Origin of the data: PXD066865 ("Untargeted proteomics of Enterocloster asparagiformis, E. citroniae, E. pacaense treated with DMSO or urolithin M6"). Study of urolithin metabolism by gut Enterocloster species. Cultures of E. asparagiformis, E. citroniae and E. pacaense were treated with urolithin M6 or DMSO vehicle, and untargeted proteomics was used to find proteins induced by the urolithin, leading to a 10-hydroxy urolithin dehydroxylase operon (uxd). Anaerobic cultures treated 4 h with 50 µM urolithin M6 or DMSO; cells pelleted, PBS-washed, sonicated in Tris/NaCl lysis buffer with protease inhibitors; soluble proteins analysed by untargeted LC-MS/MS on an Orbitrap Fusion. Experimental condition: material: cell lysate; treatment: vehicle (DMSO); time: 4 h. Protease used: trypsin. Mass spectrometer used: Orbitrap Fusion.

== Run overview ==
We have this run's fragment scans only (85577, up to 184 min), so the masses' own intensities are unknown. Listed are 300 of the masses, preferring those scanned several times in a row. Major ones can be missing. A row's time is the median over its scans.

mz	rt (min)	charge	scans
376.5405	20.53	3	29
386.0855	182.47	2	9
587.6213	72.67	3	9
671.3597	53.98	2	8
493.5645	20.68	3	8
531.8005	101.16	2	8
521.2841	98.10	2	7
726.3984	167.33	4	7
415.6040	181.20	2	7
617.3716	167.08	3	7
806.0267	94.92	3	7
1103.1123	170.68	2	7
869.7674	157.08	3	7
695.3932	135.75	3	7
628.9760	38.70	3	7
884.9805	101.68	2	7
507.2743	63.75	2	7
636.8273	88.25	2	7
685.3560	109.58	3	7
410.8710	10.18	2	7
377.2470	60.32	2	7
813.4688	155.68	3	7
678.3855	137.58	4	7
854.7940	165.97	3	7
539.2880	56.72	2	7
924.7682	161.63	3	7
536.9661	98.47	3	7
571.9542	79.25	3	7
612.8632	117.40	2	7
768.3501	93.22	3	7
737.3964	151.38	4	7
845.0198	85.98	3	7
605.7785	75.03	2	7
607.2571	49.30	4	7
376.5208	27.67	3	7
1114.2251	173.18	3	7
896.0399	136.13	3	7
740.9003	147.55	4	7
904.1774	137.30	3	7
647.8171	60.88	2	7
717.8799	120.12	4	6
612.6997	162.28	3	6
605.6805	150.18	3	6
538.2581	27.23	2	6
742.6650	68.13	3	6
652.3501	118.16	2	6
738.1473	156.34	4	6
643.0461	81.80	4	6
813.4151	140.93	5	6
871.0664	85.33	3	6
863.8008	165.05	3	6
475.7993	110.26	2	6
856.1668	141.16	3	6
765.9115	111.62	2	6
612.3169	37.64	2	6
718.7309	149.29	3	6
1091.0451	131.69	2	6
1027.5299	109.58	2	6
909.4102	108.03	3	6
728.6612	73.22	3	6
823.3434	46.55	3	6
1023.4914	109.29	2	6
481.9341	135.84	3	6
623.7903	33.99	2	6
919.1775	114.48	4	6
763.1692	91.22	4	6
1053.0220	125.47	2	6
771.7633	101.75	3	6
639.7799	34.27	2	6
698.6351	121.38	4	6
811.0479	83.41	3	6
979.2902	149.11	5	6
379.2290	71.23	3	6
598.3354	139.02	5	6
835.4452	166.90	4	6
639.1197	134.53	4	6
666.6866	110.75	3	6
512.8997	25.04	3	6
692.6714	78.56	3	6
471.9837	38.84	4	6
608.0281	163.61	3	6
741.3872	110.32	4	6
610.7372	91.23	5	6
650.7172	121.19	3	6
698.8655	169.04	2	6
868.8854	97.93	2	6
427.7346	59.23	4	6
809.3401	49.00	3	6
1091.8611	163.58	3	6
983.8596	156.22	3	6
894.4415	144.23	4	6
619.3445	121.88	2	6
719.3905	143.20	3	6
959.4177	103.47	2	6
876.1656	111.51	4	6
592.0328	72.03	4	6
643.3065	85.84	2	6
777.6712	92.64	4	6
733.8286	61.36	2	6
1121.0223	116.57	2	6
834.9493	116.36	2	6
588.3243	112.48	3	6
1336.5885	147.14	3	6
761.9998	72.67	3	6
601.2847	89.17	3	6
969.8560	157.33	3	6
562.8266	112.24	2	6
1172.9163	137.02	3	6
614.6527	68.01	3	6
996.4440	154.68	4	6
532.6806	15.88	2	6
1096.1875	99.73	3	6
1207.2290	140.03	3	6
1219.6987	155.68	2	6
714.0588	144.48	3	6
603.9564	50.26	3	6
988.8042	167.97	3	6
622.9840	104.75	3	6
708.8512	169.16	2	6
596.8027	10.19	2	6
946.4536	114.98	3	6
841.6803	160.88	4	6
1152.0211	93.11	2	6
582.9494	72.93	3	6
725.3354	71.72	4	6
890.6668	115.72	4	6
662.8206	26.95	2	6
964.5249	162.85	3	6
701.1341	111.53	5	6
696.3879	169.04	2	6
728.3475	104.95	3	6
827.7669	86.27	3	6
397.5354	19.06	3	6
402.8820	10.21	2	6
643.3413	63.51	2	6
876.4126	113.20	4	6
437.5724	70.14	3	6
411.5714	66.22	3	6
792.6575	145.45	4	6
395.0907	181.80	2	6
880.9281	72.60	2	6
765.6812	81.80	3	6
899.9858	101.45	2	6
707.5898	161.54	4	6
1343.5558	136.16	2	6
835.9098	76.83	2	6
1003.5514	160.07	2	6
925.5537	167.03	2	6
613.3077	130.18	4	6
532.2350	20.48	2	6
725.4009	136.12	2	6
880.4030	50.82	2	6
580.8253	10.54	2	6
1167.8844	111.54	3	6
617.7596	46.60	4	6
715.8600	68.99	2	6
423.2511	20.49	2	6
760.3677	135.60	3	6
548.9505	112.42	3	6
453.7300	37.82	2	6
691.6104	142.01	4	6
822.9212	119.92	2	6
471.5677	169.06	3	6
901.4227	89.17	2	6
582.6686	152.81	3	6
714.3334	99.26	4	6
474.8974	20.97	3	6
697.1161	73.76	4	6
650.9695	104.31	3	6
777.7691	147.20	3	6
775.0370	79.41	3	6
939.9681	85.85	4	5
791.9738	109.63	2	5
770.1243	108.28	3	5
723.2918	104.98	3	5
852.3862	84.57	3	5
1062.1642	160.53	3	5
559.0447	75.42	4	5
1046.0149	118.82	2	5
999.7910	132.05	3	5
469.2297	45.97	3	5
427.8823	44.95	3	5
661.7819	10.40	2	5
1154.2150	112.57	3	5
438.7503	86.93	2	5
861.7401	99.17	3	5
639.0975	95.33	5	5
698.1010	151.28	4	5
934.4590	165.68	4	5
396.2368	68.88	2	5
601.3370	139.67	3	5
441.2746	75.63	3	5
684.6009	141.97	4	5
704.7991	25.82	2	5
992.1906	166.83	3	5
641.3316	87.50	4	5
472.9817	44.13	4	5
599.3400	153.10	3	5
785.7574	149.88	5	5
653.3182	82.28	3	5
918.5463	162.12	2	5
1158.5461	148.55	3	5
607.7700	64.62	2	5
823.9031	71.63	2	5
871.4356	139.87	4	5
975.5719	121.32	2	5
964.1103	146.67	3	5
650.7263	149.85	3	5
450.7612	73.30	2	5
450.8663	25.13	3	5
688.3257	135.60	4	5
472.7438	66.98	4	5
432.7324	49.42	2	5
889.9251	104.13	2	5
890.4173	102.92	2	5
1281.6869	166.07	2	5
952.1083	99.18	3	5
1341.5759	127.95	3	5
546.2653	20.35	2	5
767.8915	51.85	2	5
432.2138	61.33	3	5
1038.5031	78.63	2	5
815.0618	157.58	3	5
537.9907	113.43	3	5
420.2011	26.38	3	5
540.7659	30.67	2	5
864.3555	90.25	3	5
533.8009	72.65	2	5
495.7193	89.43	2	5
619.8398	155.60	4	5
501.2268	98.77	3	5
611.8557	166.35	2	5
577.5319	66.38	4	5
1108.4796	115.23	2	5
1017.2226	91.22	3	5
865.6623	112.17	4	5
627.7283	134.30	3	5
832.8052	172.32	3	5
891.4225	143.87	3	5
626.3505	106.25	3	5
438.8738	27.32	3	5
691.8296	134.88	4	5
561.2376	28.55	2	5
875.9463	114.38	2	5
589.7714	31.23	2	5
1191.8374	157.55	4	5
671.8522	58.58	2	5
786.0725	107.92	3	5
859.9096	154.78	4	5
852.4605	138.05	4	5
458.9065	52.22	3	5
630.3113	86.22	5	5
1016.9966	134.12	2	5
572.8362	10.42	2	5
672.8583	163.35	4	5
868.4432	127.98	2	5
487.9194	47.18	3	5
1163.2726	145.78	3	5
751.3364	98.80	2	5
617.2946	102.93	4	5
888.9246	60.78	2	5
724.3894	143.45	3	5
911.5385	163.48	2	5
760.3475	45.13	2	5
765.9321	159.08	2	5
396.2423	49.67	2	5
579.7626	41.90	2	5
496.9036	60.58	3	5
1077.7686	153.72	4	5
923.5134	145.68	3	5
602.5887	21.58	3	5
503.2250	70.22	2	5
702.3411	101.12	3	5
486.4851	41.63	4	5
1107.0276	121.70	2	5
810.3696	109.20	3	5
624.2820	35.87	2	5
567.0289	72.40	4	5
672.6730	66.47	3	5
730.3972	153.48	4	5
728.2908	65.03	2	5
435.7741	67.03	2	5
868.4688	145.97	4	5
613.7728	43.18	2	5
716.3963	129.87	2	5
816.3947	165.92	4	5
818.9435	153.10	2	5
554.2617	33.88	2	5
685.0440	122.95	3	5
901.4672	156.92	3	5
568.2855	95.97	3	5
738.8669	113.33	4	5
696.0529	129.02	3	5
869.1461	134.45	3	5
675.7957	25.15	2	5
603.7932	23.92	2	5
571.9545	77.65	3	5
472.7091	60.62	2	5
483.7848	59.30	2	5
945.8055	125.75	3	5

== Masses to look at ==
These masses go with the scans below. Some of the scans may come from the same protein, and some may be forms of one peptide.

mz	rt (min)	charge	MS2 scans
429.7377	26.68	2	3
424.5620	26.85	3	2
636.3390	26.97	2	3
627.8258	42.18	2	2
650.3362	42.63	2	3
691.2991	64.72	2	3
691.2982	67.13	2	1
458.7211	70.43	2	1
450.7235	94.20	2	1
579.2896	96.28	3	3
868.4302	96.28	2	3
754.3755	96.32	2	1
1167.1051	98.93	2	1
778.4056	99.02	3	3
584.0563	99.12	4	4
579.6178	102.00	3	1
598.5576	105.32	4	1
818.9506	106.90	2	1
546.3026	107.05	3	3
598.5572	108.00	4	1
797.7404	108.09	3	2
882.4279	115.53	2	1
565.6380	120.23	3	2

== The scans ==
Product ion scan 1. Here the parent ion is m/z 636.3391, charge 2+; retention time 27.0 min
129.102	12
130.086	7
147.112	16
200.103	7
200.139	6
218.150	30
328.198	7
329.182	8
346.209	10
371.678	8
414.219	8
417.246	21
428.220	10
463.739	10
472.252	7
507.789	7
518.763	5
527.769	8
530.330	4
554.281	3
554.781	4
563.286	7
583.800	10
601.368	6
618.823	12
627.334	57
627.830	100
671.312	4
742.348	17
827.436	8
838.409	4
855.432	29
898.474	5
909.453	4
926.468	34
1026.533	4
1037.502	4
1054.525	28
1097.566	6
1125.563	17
Fragment ions:
y1+: 147.112
y2+: 218.150
y3+: 346.209
y4+: 417.246
y5+: 530.330
y6+: 601.368
y9++: 507.789
b5+: 671.312
b6+: 742.348
b6++: 371.678
b7+: 855.432
b7++: 428.220
b8+: 926.468
b8++: 463.739
b9+: 1054.525
b9++: 527.769
b10+: 1125.563
b10++: 563.286
y1-H2O+: 129.102
y1-NH3+: 130.086
y2-H2O+: 200.139
y3-H2O+: 328.198
y3-NH3+: 329.182
b7-NH3+: 838.409
b9-NH3+: 1037.502
b9-H2O++: 518.763
b10-H2O++: 554.281
a7+: 827.436
a8+: 898.474
a9+: 1026.533
a10+: 1097.566
prec-H2O++: 627.334
prec-NH3++: 627.830
int QA: 200.103
b10-H2O++ isotope: 554.781
Rank 1: QEREQAIAQAK (very high, 99%)
Protein: Tryptophanase (ABID13_005285, A0A3E2VBV3, Enterocloster citroniae)

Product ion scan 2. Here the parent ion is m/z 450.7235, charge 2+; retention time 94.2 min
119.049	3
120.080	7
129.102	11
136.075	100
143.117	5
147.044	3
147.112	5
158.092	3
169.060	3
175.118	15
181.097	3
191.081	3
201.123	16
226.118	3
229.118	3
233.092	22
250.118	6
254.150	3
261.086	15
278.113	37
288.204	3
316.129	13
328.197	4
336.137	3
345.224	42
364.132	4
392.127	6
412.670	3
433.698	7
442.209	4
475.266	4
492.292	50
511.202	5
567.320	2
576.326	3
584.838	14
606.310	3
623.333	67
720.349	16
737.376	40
Fragment ions:
y1+: 175.118
y2+: 288.204
y3+: 345.224
y4+: 492.292
y5+: 623.333
y6+: 737.376
b2+: 278.113
y1-NH3+: 158.092
y3-NH3+: 328.197
y4-NH3+: 475.266
y5-NH3+: 606.310
y6-NH3+: 720.349
b2-NH3+: 261.086
b3-NH3+: 392.127
a2+: 250.118
prec-NH3++: 442.209
int MFG: 336.137
immonium F: 120.080
immonium Y: 136.075
Rank 1: YNMFGLR (very high, 99%)
Protein: Tryptophanase (ABID13_005285, A0A3E2VBV3, Enterocloster citroniae)

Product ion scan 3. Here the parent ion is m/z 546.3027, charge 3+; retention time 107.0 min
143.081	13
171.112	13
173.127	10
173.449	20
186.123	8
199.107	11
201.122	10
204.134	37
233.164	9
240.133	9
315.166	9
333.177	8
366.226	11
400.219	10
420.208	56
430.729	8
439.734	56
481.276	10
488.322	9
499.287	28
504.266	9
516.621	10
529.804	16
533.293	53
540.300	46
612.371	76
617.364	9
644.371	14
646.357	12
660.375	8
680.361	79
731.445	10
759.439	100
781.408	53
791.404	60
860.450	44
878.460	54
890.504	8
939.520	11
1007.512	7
Fragment ions:
y2+: 204.134
y3+: 333.177
y4+: 420.208
y5+: 533.293
y6+: 680.361
y7+: 781.408
y8+: 878.460
y8++: 439.734
b2+: 143.081
b4+: 400.219
b5+: 499.287
b6+: 612.371
b7+: 759.439
y2-H2O+: 186.123
y3-H2O+: 315.166
y8-H2O+: 860.450
y8-H2O++: 430.729
y9-H2O+: 1007.512
y9-H2O++: 504.266
b5-H2O+: 481.276
b9-H2O+: 939.520
a7+: 731.445
prec-H2O+++: 540.300
int PT-CO: 171.112
int LS-CO: 173.127
int PT: 199.107
int LS: 201.122
int KVLF: 488.322
Rank 1: AAEKVLFPTFLSEGK (very high, 99%)
Protein: Tryptophanase (ABID13_005285, A0A3E2VBV3, Enterocloster citroniae)

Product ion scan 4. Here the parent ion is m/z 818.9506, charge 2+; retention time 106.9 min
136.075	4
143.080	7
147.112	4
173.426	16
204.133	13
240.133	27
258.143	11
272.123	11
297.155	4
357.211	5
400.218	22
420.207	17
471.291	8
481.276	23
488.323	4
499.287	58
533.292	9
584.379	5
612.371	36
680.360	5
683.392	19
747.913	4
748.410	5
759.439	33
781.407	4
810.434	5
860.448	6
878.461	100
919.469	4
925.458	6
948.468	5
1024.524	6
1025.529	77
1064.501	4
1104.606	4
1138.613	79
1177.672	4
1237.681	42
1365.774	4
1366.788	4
The same neutral mass as scan 3, in a different charge state and at about the same time. The peaks in common include that scan's b6+, b7+, y2+, y4+, y5+, y6+, y7+ and y8+.
Fragment ions:
y1+: 147.112
y2+: 204.133
y4+: 420.207
y5+: 533.292
y6+: 680.360
y7+: 781.407
y8+: 878.461
y9+: 1025.529
y10+: 1138.613
y11+: 1237.681
y12+: 1365.774
y12++: 683.392
y13++: 747.913
b2+: 143.080
b3+: 272.123
b4+: 400.218
b5+: 499.287
b6+: 612.371
b7+: 759.439
b10+: 1104.606
y8-H2O+: 860.448
b5-H2O+: 481.276
a5+: 471.291
a6+: 584.379
prec-NH3++: 810.434
int EK-H2O: 240.133
int EK: 258.143
int EKV: 357.211
int KVLF: 488.323
y13++ isotope: 748.410
y12+ isotope: 1366.788
Rank 1: AAEKVLFPTFLSEGK (very high, 99%)
Protein: Tryptophanase (ABID13_005285, A0A3E2VBV3, Enterocloster citroniae)

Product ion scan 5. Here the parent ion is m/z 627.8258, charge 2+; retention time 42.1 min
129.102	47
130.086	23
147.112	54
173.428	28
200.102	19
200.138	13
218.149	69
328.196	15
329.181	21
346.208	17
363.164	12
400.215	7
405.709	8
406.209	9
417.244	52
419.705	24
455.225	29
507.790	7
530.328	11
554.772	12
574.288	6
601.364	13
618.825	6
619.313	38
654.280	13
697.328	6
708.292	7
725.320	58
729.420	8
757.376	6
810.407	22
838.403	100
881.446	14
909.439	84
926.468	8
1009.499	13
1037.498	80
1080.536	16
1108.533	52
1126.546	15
Compared with scan 1, the neutral mass is about 17.03 Da lighter. Recurring here: that scan's y1+, y2+, y3+, y4+, y5+, y6+ and y9++. Moved by the same mass, divided by the ion's charge: scan 1's b5+ to 654.280, b6+ to 725.320, b6++ to 363.164, b7+ to 838.403, b7++ to 419.705.
Fragment ions:
y1+: 147.112
y2+: 218.149
y3+: 346.208
y4+: 417.244
y5+: 530.328
y6+: 601.364
y7+: 729.420
y9++: 507.790
b5+: 654.280
b6+: 725.320
b6++: 363.164
b7+: 838.403
b7++: 419.705
b8+: 909.439
b8++: 455.225
b9+: 1037.498
b10+: 1108.533
b10++: 554.772
y1-H2O+: 129.102
y1-NH3+: 130.086
y2-H2O+: 200.138
y3-H2O+: 328.196
y3-NH3+: 329.181
y4-NH3+: 400.215
b6-NH3+: 708.292
a6+: 697.328
a7+: 810.407
a8+: 881.446
a9+: 1009.499
a10+: 1080.536
prec-NH3++: 619.313
int QA: 200.102
Rank 1: (pyro)-QEREQAIAQAK (very high, 99%)
Protein: Tryptophanase (ABID13_005285, A0A3E2VBV3, Enterocloster citroniae)

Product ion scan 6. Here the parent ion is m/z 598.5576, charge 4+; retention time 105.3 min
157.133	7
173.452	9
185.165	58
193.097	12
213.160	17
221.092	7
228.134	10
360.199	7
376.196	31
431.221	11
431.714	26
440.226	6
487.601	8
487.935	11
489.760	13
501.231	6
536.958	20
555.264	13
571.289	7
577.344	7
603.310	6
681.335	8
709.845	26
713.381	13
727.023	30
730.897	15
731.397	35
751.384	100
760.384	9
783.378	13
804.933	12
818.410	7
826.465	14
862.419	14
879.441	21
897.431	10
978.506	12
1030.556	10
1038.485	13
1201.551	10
Fragment ions: none made
Rank 1: no confident match

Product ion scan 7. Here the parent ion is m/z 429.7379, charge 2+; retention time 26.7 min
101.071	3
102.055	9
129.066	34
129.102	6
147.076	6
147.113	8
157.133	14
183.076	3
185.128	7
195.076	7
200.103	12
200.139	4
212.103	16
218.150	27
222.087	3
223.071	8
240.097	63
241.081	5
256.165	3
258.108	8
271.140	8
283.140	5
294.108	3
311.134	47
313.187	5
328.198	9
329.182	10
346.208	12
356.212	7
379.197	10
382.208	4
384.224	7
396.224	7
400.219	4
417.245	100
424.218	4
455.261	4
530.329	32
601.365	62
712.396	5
Relative to scan 1, this peptide measures about 413.20 Da lighter. The peaks in common include that scan's y1+, y2+, y3+, y4+, y5+ and y6+. Moved by the same mass: that scan's b5+ to 258.108 (b2+ here).
Fragment ions:
y1+: 147.113
y2+: 218.150
y3+: 346.208
y4+: 417.245
y5+: 530.329
y6+: 601.365
b2+: 258.108
y1-H2O+: 129.102
y2-H2O+: 200.139
y3-H2O+: 328.198
y3-NH3+: 329.182
y4-NH3+: 400.219
y7-NH3+: 712.396
b2-H2O+: 240.097
b2-NH3+: 241.081
b3-H2O+: 311.134
b4-H2O+: 424.218
a1+: 102.055
int AI-CO: 157.133
int AI: 185.128
int QA: 200.103
int AIA: 256.165
int AQA: 271.140
int QAI: 313.187
int QAIA: 384.224
immonium Q: 101.071
Rank 1: EQAIAQAK (very high, 99%)
Protein: Tryptophanase (ABID13_005285, A0A3E2VBV3, Enterocloster citroniae)

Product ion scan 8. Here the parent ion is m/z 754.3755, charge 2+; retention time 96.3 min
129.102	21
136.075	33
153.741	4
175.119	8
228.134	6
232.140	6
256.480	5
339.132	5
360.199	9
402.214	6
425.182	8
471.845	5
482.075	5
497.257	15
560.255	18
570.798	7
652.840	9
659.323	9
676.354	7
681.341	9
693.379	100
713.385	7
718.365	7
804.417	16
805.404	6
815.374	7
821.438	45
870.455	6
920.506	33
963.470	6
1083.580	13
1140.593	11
Fragment ions:
y1+: 175.119
y2+: 232.140
y3+: 360.199
y4+: 497.257
y6+: 693.379
y7+: 821.438
y8+: 920.506
y9+: 1083.580
y10+: 1140.593
y10++: 570.798
b4+: 425.182
b7+: 815.374
y6-NH3+: 676.354
y7-NH3+: 804.417
int VQ: 228.134
immonium Y: 136.075
Rank 1: FGYGYVQPVHQGR (very high, 99%)
Protein: Tryptophanase (ABID13_005285, A0A3E2VBV3, Enterocloster citroniae)

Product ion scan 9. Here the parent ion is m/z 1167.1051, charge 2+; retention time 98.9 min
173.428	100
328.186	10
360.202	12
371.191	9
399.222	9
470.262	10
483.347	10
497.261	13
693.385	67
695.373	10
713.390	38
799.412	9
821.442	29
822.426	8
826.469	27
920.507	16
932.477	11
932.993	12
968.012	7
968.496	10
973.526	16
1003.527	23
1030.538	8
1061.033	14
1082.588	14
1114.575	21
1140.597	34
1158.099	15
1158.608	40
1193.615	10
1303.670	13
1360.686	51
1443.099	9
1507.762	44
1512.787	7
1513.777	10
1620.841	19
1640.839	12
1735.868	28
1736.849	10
Against scan 8, the neutral mass is about 825.46 Da heavier. The peaks in common include that scan's y3+, y4+, y6+, y7+, y8+ and y10+. Shifted by that mass: that scan's b7+ to 1640.839 (b15+ here).
Fragment ions:
y3+: 360.202
y4+: 497.261
y6+: 693.385
y7+: 821.442
y8+: 920.507
y10+: 1140.597
y11+: 1303.670
y12+: 1360.686
y13+: 1507.762
y14+: 1620.841
y15+: 1735.868
y16++: 932.477
y17++: 968.012
y18++: 1003.527
y19++: 1061.033
b3+: 328.186
b4+: 399.222
b5+: 470.262
b7+: 713.390
b8+: 826.469
b9+: 973.526
b10+: 1030.538
b11+: 1193.615
b14+: 1512.787
b15+: 1640.839
b7-H2O+: 695.373
prec-H2O++: 1158.099
prec-NH3++: 1158.608
Rank 1: LVDAAKDIFGYGYVQPVHQGR (very high, 99%)
Protein: Tryptophanase (ABID13_005285, A0A3E2VBV3, Enterocloster citroniae)

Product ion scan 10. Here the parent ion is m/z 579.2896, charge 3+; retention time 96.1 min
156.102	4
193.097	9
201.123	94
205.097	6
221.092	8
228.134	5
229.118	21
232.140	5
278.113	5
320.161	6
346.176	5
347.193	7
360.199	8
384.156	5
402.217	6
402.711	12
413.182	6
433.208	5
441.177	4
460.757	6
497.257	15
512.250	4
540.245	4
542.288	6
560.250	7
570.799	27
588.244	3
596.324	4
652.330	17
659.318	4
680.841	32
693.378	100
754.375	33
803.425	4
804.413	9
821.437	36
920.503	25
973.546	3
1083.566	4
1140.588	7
Relative to scan 8, this peptide measures about 228.11 Da heavier. Recurring here: that scan's y3+, y4+, y6+, y7+, y8+, y9+, y10+ and y10++.
Fragment ions:
y2+: 232.140
y3+: 360.199
y4+: 497.257
y5+: 596.324
y6+: 693.378
y6++: 347.193
y7+: 821.437
y8+: 920.503
y8++: 460.757
y9+: 1083.566
y9++: 542.288
y10+: 1140.588
y10++: 570.799
y11++: 652.330
y12++: 680.841
y13++: 754.375
b2+: 229.118
b4+: 433.208
y7-NH3+: 804.413
y7-NH3++: 402.711
a2+: 201.123
int GY-CO: 193.097
int FG: 205.097
int GY: 221.092
int VQ: 228.134
int GYG: 278.113
int GYV: 320.161
int YGY: 384.156
int GYGY: 441.177
Rank 1: DIFGYGYVQPVHQGR (very high, 99%)
Protein: Tryptophanase (ABID13_005285, A0A3E2VBV3, Enterocloster citroniae)

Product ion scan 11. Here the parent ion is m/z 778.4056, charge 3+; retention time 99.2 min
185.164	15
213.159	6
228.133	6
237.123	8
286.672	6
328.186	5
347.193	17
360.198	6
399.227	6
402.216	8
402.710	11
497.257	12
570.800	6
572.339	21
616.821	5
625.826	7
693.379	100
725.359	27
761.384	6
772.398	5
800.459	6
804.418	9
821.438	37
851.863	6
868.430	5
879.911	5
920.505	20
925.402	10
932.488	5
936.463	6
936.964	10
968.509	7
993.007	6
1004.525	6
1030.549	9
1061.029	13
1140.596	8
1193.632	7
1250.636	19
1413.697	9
Same neutral mass as scan 9, in a different charge state and at about the same time. Shared peaks include that scan's y3+, y4+, y6+, y7+, y8+, y10+, y16++ and y19++.
Fragment ions:
y3+: 360.198
y4+: 497.257
y6+: 693.379
y6++: 347.193
y7+: 821.438
y8+: 920.505
y10+: 1140.596
y10++: 570.800
y15++: 868.430
y16++: 932.488
y19++: 1061.029
b2+: 213.159
b3+: 328.186
b4+: 399.227
b10+: 1030.549
b11+: 1193.632
b12+: 1250.636
b12++: 625.826
b13+: 1413.697
y7-NH3+: 804.418
y7-NH3++: 402.710
b12-H2O++: 616.821
a2+: 185.164
prec-H2O+++: 772.398
int VQ: 228.133
Rank 1: LVDAAKDIFGYGYVQPVHQGR (very high, 99%)
Protein: Tryptophanase (ABID13_005285, A0A3E2VBV3, Enterocloster citroniae)

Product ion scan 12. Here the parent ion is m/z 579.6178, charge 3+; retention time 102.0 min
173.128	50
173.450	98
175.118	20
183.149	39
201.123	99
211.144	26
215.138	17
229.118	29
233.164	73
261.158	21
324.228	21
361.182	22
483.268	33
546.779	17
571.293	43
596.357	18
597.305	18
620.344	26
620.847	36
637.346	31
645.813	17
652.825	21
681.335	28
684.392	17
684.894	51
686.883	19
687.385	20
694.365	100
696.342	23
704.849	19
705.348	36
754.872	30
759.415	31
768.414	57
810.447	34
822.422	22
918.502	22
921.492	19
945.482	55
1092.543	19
Relative to scan 10, the neutral mass is about 0.98 Da heavier. Shared peaks include scan 10's b2+. Moved by the same mass, divided by the ion's charge: scan 10's y3+ to 361.182, y6+ to 694.365, y7+ to 822.422, y8+ to 921.492, y10++ to 571.293.
Fragment ions:
y1+: 175.118
y3+: 361.182
y6+: 694.365
y7+: 822.422
y8+: 921.492
y10++: 571.293
y11++: 652.825
y12++: 681.335
y13++: 754.872
b2+: 229.118
a2+: 201.123
Rank 1: DIFGYGYVQPVHQ(deam)GR (high, 95%)
Protein: Tryptophanase (ABID13_005285, A0A3E2VBV3, Enterocloster citroniae)

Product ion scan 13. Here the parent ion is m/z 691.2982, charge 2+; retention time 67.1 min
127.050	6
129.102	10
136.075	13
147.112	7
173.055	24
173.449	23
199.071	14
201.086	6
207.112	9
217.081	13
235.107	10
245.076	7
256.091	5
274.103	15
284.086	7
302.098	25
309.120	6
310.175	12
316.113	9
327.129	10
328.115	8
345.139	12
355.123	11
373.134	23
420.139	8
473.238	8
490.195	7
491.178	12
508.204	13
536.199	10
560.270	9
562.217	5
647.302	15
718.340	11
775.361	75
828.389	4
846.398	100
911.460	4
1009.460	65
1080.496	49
Fragment ions:
y1+: 147.112
y2+: 310.175
y3+: 473.238
y4+: 560.270
y5+: 647.302
y6+: 718.340
y7+: 775.361
y8+: 846.398
y9+: 1009.460
y10+: 1080.496
b2+: 173.055
b3+: 302.098
b4+: 373.134
b5+: 536.199
y1-H2O+: 129.102
y8-H2O+: 828.389
b3-H2O+: 284.086
b4-H2O+: 355.123
a3+: 274.103
a4+: 345.139
a5+: 508.204
int EA: 201.086
int AY-CO: 207.112
int DE-CO: 217.081
int AY: 235.107
int DE: 245.076
int DEA: 316.113
immonium Y: 136.075
Rank 1: GDEAYAGASSYYK (very high, 99%)
Protein: Tryptophanase (ABID13_005285, A0A3E2VBV3, Enterocloster citroniae)

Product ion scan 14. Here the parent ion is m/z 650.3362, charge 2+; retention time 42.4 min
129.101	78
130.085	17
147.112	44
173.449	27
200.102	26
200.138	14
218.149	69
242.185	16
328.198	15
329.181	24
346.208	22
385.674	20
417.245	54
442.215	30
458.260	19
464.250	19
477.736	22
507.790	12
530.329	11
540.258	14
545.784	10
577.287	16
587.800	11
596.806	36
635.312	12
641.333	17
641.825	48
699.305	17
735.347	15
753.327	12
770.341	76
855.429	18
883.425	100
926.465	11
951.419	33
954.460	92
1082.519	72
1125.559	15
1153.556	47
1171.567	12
Against scan 1, this peptide measures about 27.99 Da heavier. The peaks in common include scan 1's y1+, y2+, y3+, y4+, y5+ and y9++. Shifted by that mass, divided by the ion's charge: scan 1's b5+ to 699.305, b6+ to 770.341, b6++ to 385.674, b7+ to 883.425, b7++ to 442.215.
Fragment ions:
y1+: 147.112
y2+: 218.149
y3+: 346.208
y4+: 417.245
y5+: 530.329
y9++: 507.790
b5+: 699.305
b6+: 770.341
b6++: 385.674
b7+: 883.425
b7++: 442.215
b8+: 954.460
b8++: 477.736
b9+: 1082.519
b10+: 1153.556
b10++: 577.287
y1-H2O+: 129.101
y1-NH3+: 130.085
y2-H2O+: 200.138
y3-H2O+: 328.198
y3-NH3+: 329.181
a7+: 855.429
a8+: 926.465
a10+: 1125.559
prec-H2O++: 641.333
prec-NH3++: 641.825
int QA: 200.102
Rank 1: (fo)-QEREQAIAQAK (moderate, 80%)
Protein: Tryptophanase (ABID13_005285, A0A3E2VBV3, Enterocloster citroniae), if the peptide is right

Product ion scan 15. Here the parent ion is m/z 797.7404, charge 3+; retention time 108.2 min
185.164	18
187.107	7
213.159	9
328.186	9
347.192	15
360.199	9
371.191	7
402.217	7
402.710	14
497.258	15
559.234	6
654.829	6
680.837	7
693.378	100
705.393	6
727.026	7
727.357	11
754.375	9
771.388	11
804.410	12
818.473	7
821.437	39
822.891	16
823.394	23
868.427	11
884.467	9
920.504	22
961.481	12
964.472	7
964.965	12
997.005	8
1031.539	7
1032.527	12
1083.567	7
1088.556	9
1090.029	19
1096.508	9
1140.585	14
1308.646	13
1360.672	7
Compared with scan 9, the neutral mass is about 58.00 Da heavier. The peaks in common include scan 9's b3+, y3+, y4+, y6+, y7+, y8+, y10+ and y12+. Moved by the same mass, divided by the ion's charge: scan 9's b7+ to 771.388, b8+ to 884.467, b9+ to 1031.539, b10+ to 1088.556, y16++ to 961.481.
Fragment ions:
y3+: 360.199
y4+: 497.258
y6+: 693.378
y6++: 347.192
y7+: 821.437
y8+: 920.504
y9+: 1083.567
y10+: 1140.585
y12+: 1360.672
y12++: 680.837
y13++: 754.375
y15++: 868.427
y16++: 961.481
y17++: 997.005
y18++: 1032.527
y19++: 1090.029
y19+++: 727.026
b2+: 213.159
b3+: 328.186
b7+: 771.388
b8+: 884.467
b9+: 1031.539
b10+: 1088.556
b12+: 1308.646
b12++: 654.829
y7-NH3+: 804.410
y7-NH3++: 402.710
b13-H2O++: 727.357
a2+: 185.164
Rank 1: LVDAAK(cm)DIFGYGYVQPVHQGR (moderate, 75%)
Protein: Tryptophanase (ABID13_005285, A0A3E2VBV3, Enterocloster citroniae), if the peptide is right

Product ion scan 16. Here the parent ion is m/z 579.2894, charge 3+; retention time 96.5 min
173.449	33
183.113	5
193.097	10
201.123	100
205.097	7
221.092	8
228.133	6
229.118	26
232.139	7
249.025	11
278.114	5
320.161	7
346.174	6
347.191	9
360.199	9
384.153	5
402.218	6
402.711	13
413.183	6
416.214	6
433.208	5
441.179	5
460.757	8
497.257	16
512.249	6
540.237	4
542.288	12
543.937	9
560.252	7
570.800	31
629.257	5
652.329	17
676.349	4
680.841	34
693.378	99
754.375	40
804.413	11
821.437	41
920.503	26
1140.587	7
The same precursor as scan 10 and at about the same time. Recurring here: scan 10's y8+, y8++, y9++, y10+, y10++, y11++, y12++ and y13++.
Fragment ions:
y2+: 232.139
y3+: 360.199
y4+: 497.257
y6+: 693.378
y6++: 347.191
y7+: 821.437
y8+: 920.503
y8++: 460.757
y9++: 542.288
y10+: 1140.587
y10++: 570.800
y11++: 652.329
y12++: 680.841
y13++: 754.375
b2+: 229.118
b4+: 433.208
y6-NH3+: 676.349
y7-NH3+: 804.413
y7-NH3++: 402.711
a2+: 201.123
int GY-CO: 193.097
int FG: 205.097
int GY: 221.092
int VQ: 228.133
int GYG: 278.114
int GYV: 320.161
int YGY: 384.153
int GYGY: 441.179
Rank 1: DIFGYGYVQPVHQGR (very high, 99%)
Protein: Tryptophanase (ABID13_005285, A0A3E2VBV3, Enterocloster citroniae)

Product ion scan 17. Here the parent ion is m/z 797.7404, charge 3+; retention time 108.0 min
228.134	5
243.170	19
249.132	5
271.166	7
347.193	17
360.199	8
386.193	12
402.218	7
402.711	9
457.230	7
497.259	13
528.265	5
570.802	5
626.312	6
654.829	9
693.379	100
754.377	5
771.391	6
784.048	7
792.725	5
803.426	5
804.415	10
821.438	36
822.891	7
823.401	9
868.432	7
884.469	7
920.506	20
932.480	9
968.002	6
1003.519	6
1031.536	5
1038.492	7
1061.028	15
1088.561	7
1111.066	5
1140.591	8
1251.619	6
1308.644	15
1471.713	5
Fragment ions: none made
Rank 1: no reliable match

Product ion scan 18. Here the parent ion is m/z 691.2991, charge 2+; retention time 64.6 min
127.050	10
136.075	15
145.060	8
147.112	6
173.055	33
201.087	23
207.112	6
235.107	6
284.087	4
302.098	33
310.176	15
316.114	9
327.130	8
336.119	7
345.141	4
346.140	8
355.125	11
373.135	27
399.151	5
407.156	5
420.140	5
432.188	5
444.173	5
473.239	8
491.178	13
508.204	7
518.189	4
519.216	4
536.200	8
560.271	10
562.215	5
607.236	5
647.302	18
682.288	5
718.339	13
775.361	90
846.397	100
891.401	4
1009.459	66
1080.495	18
Same precursor as scan 13, but 3 min earlier. Shared peaks include that scan's y3+, y4+, y5+, y6+, y7+, y8+, y9+ and y10+.
Fragment ions:
y1+: 147.112
y2+: 310.176
y3+: 473.239
y4+: 560.271
y5+: 647.302
y6+: 718.339
y7+: 775.361
y8+: 846.397
y9+: 1009.459
y10+: 1080.495
b2+: 173.055
b3+: 302.098
b4+: 373.135
b5+: 536.200
b6+: 607.236
b3-H2O+: 284.087
b4-H2O+: 355.125
b5-H2O+: 518.189
a2+: 145.060
a4+: 345.141
a5+: 508.204
prec-H2O++: 682.288
int EA: 201.087
int AY-CO: 207.112
int AY: 235.107
int DEA: 316.114
immonium Y: 136.075
Rank 1: GDEAYAGASSYYK (very high, 99%)
Protein: Tryptophanase (ABID13_005285, A0A3E2VBV3, Enterocloster citroniae)

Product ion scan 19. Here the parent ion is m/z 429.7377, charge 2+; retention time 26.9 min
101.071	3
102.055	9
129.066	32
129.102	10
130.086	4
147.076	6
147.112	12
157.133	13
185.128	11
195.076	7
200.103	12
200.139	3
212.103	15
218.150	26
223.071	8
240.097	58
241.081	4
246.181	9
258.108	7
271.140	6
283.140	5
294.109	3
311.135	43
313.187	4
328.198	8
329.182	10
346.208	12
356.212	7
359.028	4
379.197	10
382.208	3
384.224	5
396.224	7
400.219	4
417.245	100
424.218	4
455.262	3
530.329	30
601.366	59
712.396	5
Same precursor as scan 7 and at about the same time. The peaks in common include scan 7's b2+, y1+, y2+, y3+, y4+, y5+ and y6+.
Fragment ions:
y1+: 147.112
y2+: 218.150
y3+: 346.208
y4+: 417.245
y5+: 530.329
y6+: 601.366
b2+: 258.108
y1-H2O+: 129.102
y1-NH3+: 130.086
y2-H2O+: 200.139
y3-H2O+: 328.198
y3-NH3+: 329.182
y4-NH3+: 400.219
y7-NH3+: 712.396
b2-H2O+: 240.097
b2-NH3+: 241.081
b3-H2O+: 311.135
b4-H2O+: 424.218
a1+: 102.055
int AI-CO: 157.133
int AI: 185.128
int QA: 200.103
int AQA: 271.140
int QAI: 313.187
int QAIA: 384.224
immonium Q: 101.071
Rank 1: EQAIAQAK (very high, 99%)
Protein: Tryptophanase (ABID13_005285, A0A3E2VBV3, Enterocloster citroniae)

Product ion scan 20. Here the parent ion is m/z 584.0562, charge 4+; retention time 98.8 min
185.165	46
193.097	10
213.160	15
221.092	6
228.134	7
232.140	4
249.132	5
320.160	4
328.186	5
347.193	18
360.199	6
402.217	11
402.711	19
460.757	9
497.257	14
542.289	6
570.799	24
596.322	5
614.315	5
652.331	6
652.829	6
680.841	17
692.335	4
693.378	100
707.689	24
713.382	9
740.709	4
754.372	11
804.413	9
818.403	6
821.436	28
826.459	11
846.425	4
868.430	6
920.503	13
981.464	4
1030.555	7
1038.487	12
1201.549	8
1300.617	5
Same neutral mass as scan 9, in a different charge state and at about the same time. Shared peaks include scan 9's b7+, b8+, b10+, y3+, y4+, y6+, y7+ and y8+.
Fragment ions:
y2+: 232.140
y3+: 360.199
y4+: 497.257
y4++: 249.132
y5+: 596.322
y6+: 693.378
y6++: 347.193
y7+: 821.436
y8+: 920.503
y8++: 460.757
y9++: 542.289
y10++: 570.799
y11++: 652.331
y12++: 680.841
y13++: 754.372
y15++: 868.430
y19+++: 707.689
y20+++: 740.709
b2+: 213.160
b3+: 328.186
b7+: 713.382
b8+: 826.459
b10+: 1030.555
y7-NH3+: 804.413
y7-NH3++: 402.711
a2+: 185.165
int GY-CO: 193.097
int GY: 221.092
int VQ: 228.134
int GYV: 320.160
y11++ isotope: 652.829
Rank 1: LVDAAKDIFGYGYVQPVHQGR (very high, 99%)
Protein: Tryptophanase (ABID13_005285, A0A3E2VBV3, Enterocloster citroniae)

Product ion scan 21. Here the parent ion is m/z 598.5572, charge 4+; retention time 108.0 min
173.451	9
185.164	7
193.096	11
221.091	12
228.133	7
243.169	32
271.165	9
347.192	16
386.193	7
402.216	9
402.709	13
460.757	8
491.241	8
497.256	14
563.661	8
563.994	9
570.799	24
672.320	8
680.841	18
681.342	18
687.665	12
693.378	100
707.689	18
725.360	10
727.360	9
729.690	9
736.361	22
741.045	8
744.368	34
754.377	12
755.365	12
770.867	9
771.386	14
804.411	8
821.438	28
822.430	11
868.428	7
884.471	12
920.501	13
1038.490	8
Fragment ions: none made
Rank 1: unknown

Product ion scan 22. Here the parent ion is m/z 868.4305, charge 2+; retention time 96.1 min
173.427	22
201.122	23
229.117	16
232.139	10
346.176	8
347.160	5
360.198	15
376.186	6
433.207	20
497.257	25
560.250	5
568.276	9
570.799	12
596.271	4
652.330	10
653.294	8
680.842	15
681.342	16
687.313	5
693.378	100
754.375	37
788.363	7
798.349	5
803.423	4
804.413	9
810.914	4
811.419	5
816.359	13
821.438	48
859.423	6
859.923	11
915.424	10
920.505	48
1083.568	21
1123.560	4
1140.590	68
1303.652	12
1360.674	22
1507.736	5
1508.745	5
The same neutral mass as scan 16, at another charge and at about the same time. The peaks in common include that scan's y6+, y7+, y8+, y10+, y10++, y11++, y12++ and y13++.
Fragment ions:
y2+: 232.139
y3+: 360.198
y4+: 497.257
y6+: 693.378
y7+: 821.438
y8+: 920.505
y9+: 1083.568
y10+: 1140.590
y10++: 570.799
y11+: 1303.652
y11++: 652.330
y12+: 1360.674
y12++: 680.842
y13+: 1507.736
y13++: 754.375
y14++: 810.914
b2+: 229.117
b3+: 376.186
b4+: 433.207
b5+: 596.271
b6+: 653.294
b7+: 816.359
b8+: 915.424
y7-NH3+: 804.413
y10-NH3+: 1123.560
b7-H2O+: 798.349
a2+: 201.122
a5+: 568.276
a7+: 788.363
prec-H2O++: 859.423
prec-NH3++: 859.923
y12++ isotope: 681.342
y14++ isotope: 811.419
y13+ isotope: 1508.745
Rank 1: DIFGYGYVQPVHQGR (very high, 99%)
Protein: Tryptophanase (ABID13_005285, A0A3E2VBV3, Enterocloster citroniae)

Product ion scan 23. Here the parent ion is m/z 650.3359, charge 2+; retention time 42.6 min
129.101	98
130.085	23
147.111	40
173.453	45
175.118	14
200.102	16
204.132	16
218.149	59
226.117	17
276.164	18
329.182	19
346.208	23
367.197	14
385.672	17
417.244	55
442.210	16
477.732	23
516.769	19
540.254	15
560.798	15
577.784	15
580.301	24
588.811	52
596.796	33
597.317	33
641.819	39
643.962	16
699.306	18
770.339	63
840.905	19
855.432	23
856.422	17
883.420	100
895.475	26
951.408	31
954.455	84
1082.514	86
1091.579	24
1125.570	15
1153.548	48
Relative to scan 1, this peptide measures about 27.99 Da heavier. Shared peaks include that scan's y1+, y2+, y3+ and y4+. Moved by the same mass, divided by the ion's charge: that scan's b5+ to 699.306, b6+ to 770.339, b6++ to 385.672, b7+ to 883.420, b8+ to 954.455.
Fragment ions:
y1+: 147.111
y2+: 218.149
y3+: 346.208
y4+: 417.244
b5+: 699.306
b6+: 770.339
b6++: 385.672
b7+: 883.420
b8+: 954.455
b8++: 477.732
b9+: 1082.514
b10+: 1153.548
y1-H2O+: 129.101
y1-NH3+: 130.085
y3-NH3+: 329.182
prec-NH3++: 641.819
int QA: 200.102
Rank 1: (fo)-QEREQAIAQAK (moderate, 80%)
Protein: Tryptophanase (ABID13_005285, A0A3E2VBV3, Enterocloster citroniae), if the peptide is right

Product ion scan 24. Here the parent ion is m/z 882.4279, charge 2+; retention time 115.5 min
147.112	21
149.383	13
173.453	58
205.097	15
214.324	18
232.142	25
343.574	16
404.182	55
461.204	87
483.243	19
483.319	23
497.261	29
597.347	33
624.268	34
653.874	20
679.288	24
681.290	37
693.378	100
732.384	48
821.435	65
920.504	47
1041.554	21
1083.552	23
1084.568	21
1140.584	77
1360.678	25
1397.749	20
Compared with scan 10, this peptide measures about 27.99 Da heavier. Recurring here: scan 10's y2+, y4+, y6+, y7+, y8+, y9+ and y10+. Moved by the same mass: that scan's b4+ to 461.204.
Fragment ions:
y2+: 232.142
y4+: 497.261
y6+: 693.378
y7+: 821.435
y8+: 920.504
y9+: 1083.552
y10+: 1140.584
y12+: 1360.678
b3+: 404.182
b4+: 461.204
b5+: 624.268
b6+: 681.290
int FG: 205.097
Rank 1: (fo)-DIFGYGYVQPVHQGR (high, 90%)
Protein: Tryptophanase (ABID13_005285, A0A3E2VBV3, Enterocloster citroniae)

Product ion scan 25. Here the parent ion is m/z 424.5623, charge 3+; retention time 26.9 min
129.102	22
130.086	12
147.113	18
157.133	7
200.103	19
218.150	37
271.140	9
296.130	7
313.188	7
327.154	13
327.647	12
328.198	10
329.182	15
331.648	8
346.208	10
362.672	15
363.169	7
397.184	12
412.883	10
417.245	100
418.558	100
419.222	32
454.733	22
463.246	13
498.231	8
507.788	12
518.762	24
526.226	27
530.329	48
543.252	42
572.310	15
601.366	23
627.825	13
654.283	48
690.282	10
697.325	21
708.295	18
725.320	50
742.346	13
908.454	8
Same neutral mass as scan 1, at another charge and at about the same time. Shared peaks include scan 1's b6+, y1+, y2+, y3+, y4+, y5+, y6+ and y9++.
Fragment ions:
y1+: 147.113
y2+: 218.150
y3+: 346.208
y4+: 417.245
y5+: 530.329
y6+: 601.366
y9++: 507.788
y10++: 572.310
b4+: 543.252
b6+: 742.346
y1-H2O+: 129.102
y1-NH3+: 130.086
y3-H2O+: 328.198
y3-NH3+: 329.182
b3-NH3+: 397.184
b4-NH3+: 526.226
b5-NH3+: 654.283
b5-H2O++: 327.154
b5-NH3++: 327.647
b6-NH3+: 725.320
b6-H2O++: 362.672
b8-H2O+: 908.454
b8-H2O++: 454.733
b9-H2O++: 518.762
prec-H2O+++: 418.558
int QA: 200.103
int AQA: 271.140
int QAI: 313.188
Rank 1: QEREQAIAQAK (very high, 99%)
Protein: Tryptophanase (ABID13_005285, A0A3E2VBV3, Enterocloster citroniae)

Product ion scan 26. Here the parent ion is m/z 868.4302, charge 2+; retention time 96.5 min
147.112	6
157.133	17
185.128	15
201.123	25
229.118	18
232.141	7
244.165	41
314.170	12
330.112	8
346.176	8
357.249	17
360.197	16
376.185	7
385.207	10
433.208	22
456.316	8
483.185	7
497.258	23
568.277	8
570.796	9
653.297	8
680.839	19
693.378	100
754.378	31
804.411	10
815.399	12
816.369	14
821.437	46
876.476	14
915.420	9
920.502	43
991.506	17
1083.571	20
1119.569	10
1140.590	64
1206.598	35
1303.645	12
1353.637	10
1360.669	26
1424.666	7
Same neutral mass as scan 16, at another charge and at about the same time. The peaks in common include that scan's y4+, y6+, y7+, y8+, y10+, y10++, y12++ and y13++.
Fragment ions:
y2+: 232.141
y3+: 360.197
y4+: 497.258
y6+: 693.378
y7+: 821.437
y8+: 920.502
y9+: 1083.571
y10+: 1140.590
y10++: 570.796
y11+: 1303.645
y12+: 1360.669
y12++: 680.839
y13++: 754.378
b2+: 229.118
b3+: 376.185
b4+: 433.208
b6+: 653.297
b8+: 915.420
y7-NH3+: 804.411
a2+: 201.123
Rank 1: DIFGYGYVQPVHQGR (very high, 99%)
Protein: Tryptophanase (ABID13_005285, A0A3E2VBV3, Enterocloster citroniae)
Likely interfering peptide: AIEAM(ox)SQDGTFDVLPK, charge 2, m/z 869.42; its peaks: y1+ 147.112, b2+ 185.128, y2+ 244.165, b3+ 314.170, y3+ 357.249, b4+ 385.207, y4+ 456.316, y8+ 876.476, y9+ 991.506, y10+ 1119.569, y11+ 1206.598, y12+ 1353.637, y13+ 1424.666

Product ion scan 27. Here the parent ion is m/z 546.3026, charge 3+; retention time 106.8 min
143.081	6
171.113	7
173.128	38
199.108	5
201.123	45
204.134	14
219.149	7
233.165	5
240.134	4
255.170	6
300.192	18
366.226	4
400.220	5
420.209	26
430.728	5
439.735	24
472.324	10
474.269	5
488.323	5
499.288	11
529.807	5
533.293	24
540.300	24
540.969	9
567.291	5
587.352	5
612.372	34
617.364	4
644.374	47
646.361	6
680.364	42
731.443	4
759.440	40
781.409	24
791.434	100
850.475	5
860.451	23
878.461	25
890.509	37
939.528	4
Same precursor as scan 3 and at about the same time. Shared peaks include scan 3's b7+, y2+, y4+, y5+, y6+, y7+, y8+ and y8++.
Fragment ions:
y2+: 204.134
y4+: 420.209
y5+: 533.293
y6+: 680.364
y7+: 781.409
y8+: 878.461
y8++: 439.735
b2+: 143.081
b4+: 400.220
b5+: 499.288
b6+: 612.372
b7+: 759.440
y8-H2O+: 860.451
y8-H2O++: 430.728
b9-H2O+: 939.528
a7+: 731.443
prec-H2O+++: 540.300
int PT-CO: 171.113
int PT: 199.108
int KVLF: 488.323
Rank 1: AAEKVLFPTFLSEGK (very high, 99%)
Protein: Tryptophanase (ABID13_005285, A0A3E2VBV3, Enterocloster citroniae)
Likely interfering peptide: SLVFGDVVVR, charge 2, m/z 545.82; its peaks: b2+ 201.123, b3+ 300.192, y4+ 472.324, y5+ 587.352, y6+ 644.374, y8+ 890.509

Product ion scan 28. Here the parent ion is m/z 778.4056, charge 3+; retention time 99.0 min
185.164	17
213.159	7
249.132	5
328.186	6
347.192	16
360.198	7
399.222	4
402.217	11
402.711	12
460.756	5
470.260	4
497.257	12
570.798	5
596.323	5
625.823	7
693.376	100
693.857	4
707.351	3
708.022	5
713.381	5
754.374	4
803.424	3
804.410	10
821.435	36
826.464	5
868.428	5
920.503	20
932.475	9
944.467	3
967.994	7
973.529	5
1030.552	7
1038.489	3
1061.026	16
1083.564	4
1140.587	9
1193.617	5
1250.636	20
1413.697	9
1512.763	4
Same precursor as scan 11 and at about the same time. Recurring here: that scan's y6++, y7+, y8+, y10+, y10++, y15++, y16++ and y19++.
Fragment ions:
y3+: 360.198
y4+: 497.257
y4++: 249.132
y5+: 596.323
y6+: 693.376
y6++: 347.192
y7+: 821.435
y8+: 920.503
y8++: 460.756
y9+: 1083.564
y10+: 1140.587
y10++: 570.798
y13++: 754.374
y15++: 868.428
y16++: 932.475
y17++: 967.994
y19++: 1061.026
b2+: 213.159
b3+: 328.186
b4+: 399.222
b5+: 470.260
b7+: 713.381
b8+: 826.464
b9+: 973.529
b10+: 1030.552
b11+: 1193.617
b12+: 1250.636
b12++: 625.823
b13+: 1413.697
b13++: 707.351
b14+: 1512.763
y7-NH3+: 804.410
y7-NH3++: 402.711
a2+: 185.164
Rank 1: LVDAAKDIFGYGYVQPVHQGR (very high, 99%)
Protein: Tryptophanase (ABID13_005285, A0A3E2VBV3, Enterocloster citroniae)

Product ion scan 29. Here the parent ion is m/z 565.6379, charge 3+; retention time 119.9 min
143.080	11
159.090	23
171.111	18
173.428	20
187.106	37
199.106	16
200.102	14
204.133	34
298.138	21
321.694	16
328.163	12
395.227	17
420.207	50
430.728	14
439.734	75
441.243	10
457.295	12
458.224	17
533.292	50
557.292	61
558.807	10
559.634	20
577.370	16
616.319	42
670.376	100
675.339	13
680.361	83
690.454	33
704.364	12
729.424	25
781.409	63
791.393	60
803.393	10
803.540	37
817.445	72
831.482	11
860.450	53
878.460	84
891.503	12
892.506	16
Compared with scan 4, this peptide measures about 58.01 Da heavier. Shared peaks include scan 4's b2+, y2+, y4+, y5+, y6+, y7+ and y8+. Moved by the same mass: that scan's b4+ to 458.224, b5+ to 557.292, b6+ to 670.376, b7+ to 817.445.
Fragment ions:
y2+: 204.133
y4+: 420.207
y5+: 533.292
y6+: 680.361
y7+: 781.409
y8+: 878.460
y8++: 439.734
b2+: 143.080
b4+: 458.224
b5+: 557.292
b6+: 670.376
b7+: 817.445
y2-NH3+: 187.106
y8-H2O+: 860.450
y8-H2O++: 430.728
prec-H2O+++: 559.634
int PT-CO: 171.111
int PT: 199.106
Rank 1: AAEK(cm)VLFPTFLSEGK (moderate, 70%)
Protein: Tryptophanase (ABID13_005285, A0A3E2VBV3, Enterocloster citroniae), if the peptide is right

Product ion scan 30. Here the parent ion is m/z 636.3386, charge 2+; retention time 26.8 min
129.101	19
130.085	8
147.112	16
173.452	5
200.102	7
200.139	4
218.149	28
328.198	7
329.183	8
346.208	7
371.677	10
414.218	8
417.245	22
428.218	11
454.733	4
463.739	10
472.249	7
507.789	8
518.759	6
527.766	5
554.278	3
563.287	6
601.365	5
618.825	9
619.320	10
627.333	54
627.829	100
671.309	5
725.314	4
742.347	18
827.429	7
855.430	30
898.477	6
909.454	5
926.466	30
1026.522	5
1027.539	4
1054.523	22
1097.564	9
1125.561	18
Same precursor as scan 1 and at about the same time. The peaks in common include scan 1's b10+, b10++, y1+, y2+, y3+, y4+, y6+ and y9++.
Fragment ions:
y1+: 147.112
y2+: 218.149
y3+: 346.208
y4+: 417.245
y6+: 601.365
y9++: 507.789
b5+: 671.309
b6+: 742.347
b6++: 371.677
b7+: 855.430
b7++: 428.218
b8+: 926.466
b8++: 463.739
b9+: 1054.523
b9++: 527.766
b10+: 1125.561
b10++: 563.287
y1-H2O+: 129.101
y1-NH3+: 130.085
y2-H2O+: 200.139
y3-H2O+: 328.198
y3-NH3+: 329.183
b6-NH3+: 725.314
b8-H2O++: 454.733
b9-H2O++: 518.759
b10-H2O++: 554.278
a8+: 898.477
a10+: 1097.564
prec-H2O++: 627.333
prec-NH3++: 627.829
int QA: 200.102
Rank 1: QEREQAIAQAK (very high, 99%)
Protein: Tryptophanase (ABID13_005285, A0A3E2VBV3, Enterocloster citroniae)

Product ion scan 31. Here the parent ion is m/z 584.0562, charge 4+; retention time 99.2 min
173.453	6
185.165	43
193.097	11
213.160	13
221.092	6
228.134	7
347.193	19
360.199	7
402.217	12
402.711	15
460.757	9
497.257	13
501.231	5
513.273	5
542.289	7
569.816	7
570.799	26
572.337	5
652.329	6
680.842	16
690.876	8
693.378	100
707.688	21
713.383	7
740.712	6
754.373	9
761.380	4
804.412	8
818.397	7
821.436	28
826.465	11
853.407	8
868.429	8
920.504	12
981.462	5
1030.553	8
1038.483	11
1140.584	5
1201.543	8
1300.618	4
Same precursor as scan 20 and at about the same time. Shared peaks include scan 20's y9++, y10++, y11++, y12++, y13++, y15++, y19+++ and y20+++.
Fragment ions:
y3+: 360.199
y4+: 497.257
y6+: 693.378
y6++: 347.193
y7+: 821.436
y8+: 920.504
y8++: 460.757
y9++: 542.289
y10+: 1140.584
y10++: 570.799
y11++: 652.329
y12++: 680.842
y13++: 754.373
y15++: 868.429
y19+++: 707.688
y20+++: 740.712
b2+: 213.160
b7+: 713.383
b8+: 826.465
b10+: 1030.553
y7-NH3+: 804.412
y7-NH3++: 402.711
a2+: 185.165
int GY-CO: 193.097
int GY: 221.092
int VQ: 228.134
Rank 1: LVDAAKDIFGYGYVQPVHQGR (very high, 99%)
Protein: Tryptophanase (ABID13_005285, A0A3E2VBV3, Enterocloster citroniae)

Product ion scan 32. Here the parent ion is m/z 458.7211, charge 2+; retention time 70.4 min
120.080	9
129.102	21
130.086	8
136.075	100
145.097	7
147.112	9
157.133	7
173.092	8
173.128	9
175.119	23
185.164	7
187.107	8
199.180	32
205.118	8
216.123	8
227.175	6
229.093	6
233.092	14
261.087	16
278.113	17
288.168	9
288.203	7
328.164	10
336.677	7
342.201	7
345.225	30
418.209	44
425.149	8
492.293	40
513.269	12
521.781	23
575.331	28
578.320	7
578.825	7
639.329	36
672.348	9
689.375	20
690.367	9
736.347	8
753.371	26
Relative to scan 2, the neutral mass is about 16.00 Da heavier. Recurring here: that scan's b2+, y1+, y2+, y3+ and y4+. Shifted by that mass: scan 2's y5+ to 639.329, y6+ to 753.371.
Fragment ions:
y1+: 175.119
y2+: 288.203
y3+: 345.225
y4+: 492.293
y5+: 639.329
y6+: 753.371
b2+: 278.113
b3+: 425.149
y5-CH4SO+: 575.331
y6-CH4SO+: 689.375
y6-NH3+: 736.347
b2-NH3+: 261.087
immonium F: 120.080
immonium Y: 136.075
Rank 1: YNM(ox)FGLR (very high, 99%)
Protein: Tryptophanase (ABID13_005285, A0A3E2VBV3, Enterocloster citroniae)

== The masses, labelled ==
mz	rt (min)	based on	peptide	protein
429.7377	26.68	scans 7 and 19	EQAIAQAK	Tryptophanase (A0A3E2VBV3)
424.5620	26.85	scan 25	QEREQAIAQAK	Tryptophanase (A0A3E2VBV3)
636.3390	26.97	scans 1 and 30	QEREQAIAQAK	Tryptophanase (A0A3E2VBV3)
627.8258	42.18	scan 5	(pyro)-QEREQAIAQAK	Tryptophanase (A0A3E2VBV3)
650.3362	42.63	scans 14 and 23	(fo)-QEREQAIAQAK (uncertain)	Tryptophanase (A0A3E2VBV3), if the peptide is right
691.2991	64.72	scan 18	GDEAYAGASSYYK	Tryptophanase (A0A3E2VBV3)
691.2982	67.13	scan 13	GDEAYAGASSYYK	Tryptophanase (A0A3E2VBV3)
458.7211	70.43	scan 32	YNM(ox)FGLR	Tryptophanase (A0A3E2VBV3)
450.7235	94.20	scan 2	YNMFGLR	Tryptophanase (A0A3E2VBV3)
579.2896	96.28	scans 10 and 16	DIFGYGYVQPVHQGR	Tryptophanase (A0A3E2VBV3)
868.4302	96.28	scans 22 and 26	DIFGYGYVQPVHQGR	Tryptophanase (A0A3E2VBV3)
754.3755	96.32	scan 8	FGYGYVQPVHQGR	Tryptophanase (A0A3E2VBV3)
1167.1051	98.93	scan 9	LVDAAKDIFGYGYVQPVHQGR	Tryptophanase (A0A3E2VBV3)
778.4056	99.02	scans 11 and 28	LVDAAKDIFGYGYVQPVHQGR	Tryptophanase (A0A3E2VBV3)
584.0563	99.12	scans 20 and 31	LVDAAKDIFGYGYVQPVHQGR	Tryptophanase (A0A3E2VBV3)
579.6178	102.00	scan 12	DIFGYGYVQPVHQ(deam)GR	Tryptophanase (A0A3E2VBV3)
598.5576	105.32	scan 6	unlabelled	-
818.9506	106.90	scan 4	AAEKVLFPTFLSEGK	Tryptophanase (A0A3E2VBV3)
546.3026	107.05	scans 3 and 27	AAEKVLFPTFLSEGK	Tryptophanase (A0A3E2VBV3)
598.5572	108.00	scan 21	unlabelled	-
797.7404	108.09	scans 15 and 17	LVDAAK(cm)DIFGYGYVQPVHQGR (uncertain)	Tryptophanase (A0A3E2VBV3), if the peptide is right
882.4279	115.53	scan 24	(fo)-DIFGYGYVQPVHQGR	Tryptophanase (A0A3E2VBV3)
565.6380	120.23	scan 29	AAEK(cm)VLFPTFLSEGK (uncertain)	Tryptophanase (A0A3E2VBV3), if the peptide is right

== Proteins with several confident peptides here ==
- Scans 1, 2, 3, 4, 5, 7, 8, 9, 10, 11, 12, 13, 16, 18, 19, 20, 22, 24, 25, 26, 27, 28, 30, 31 and 32: 8 peptides of Tryptophanase (ABID13_005285, A0A3E2VBV3, Enterocloster citroniae). These scans cover residues 24-41 and 69-117 of its 463 residues. Scans 14, 15, 23 and 29 may belong here too.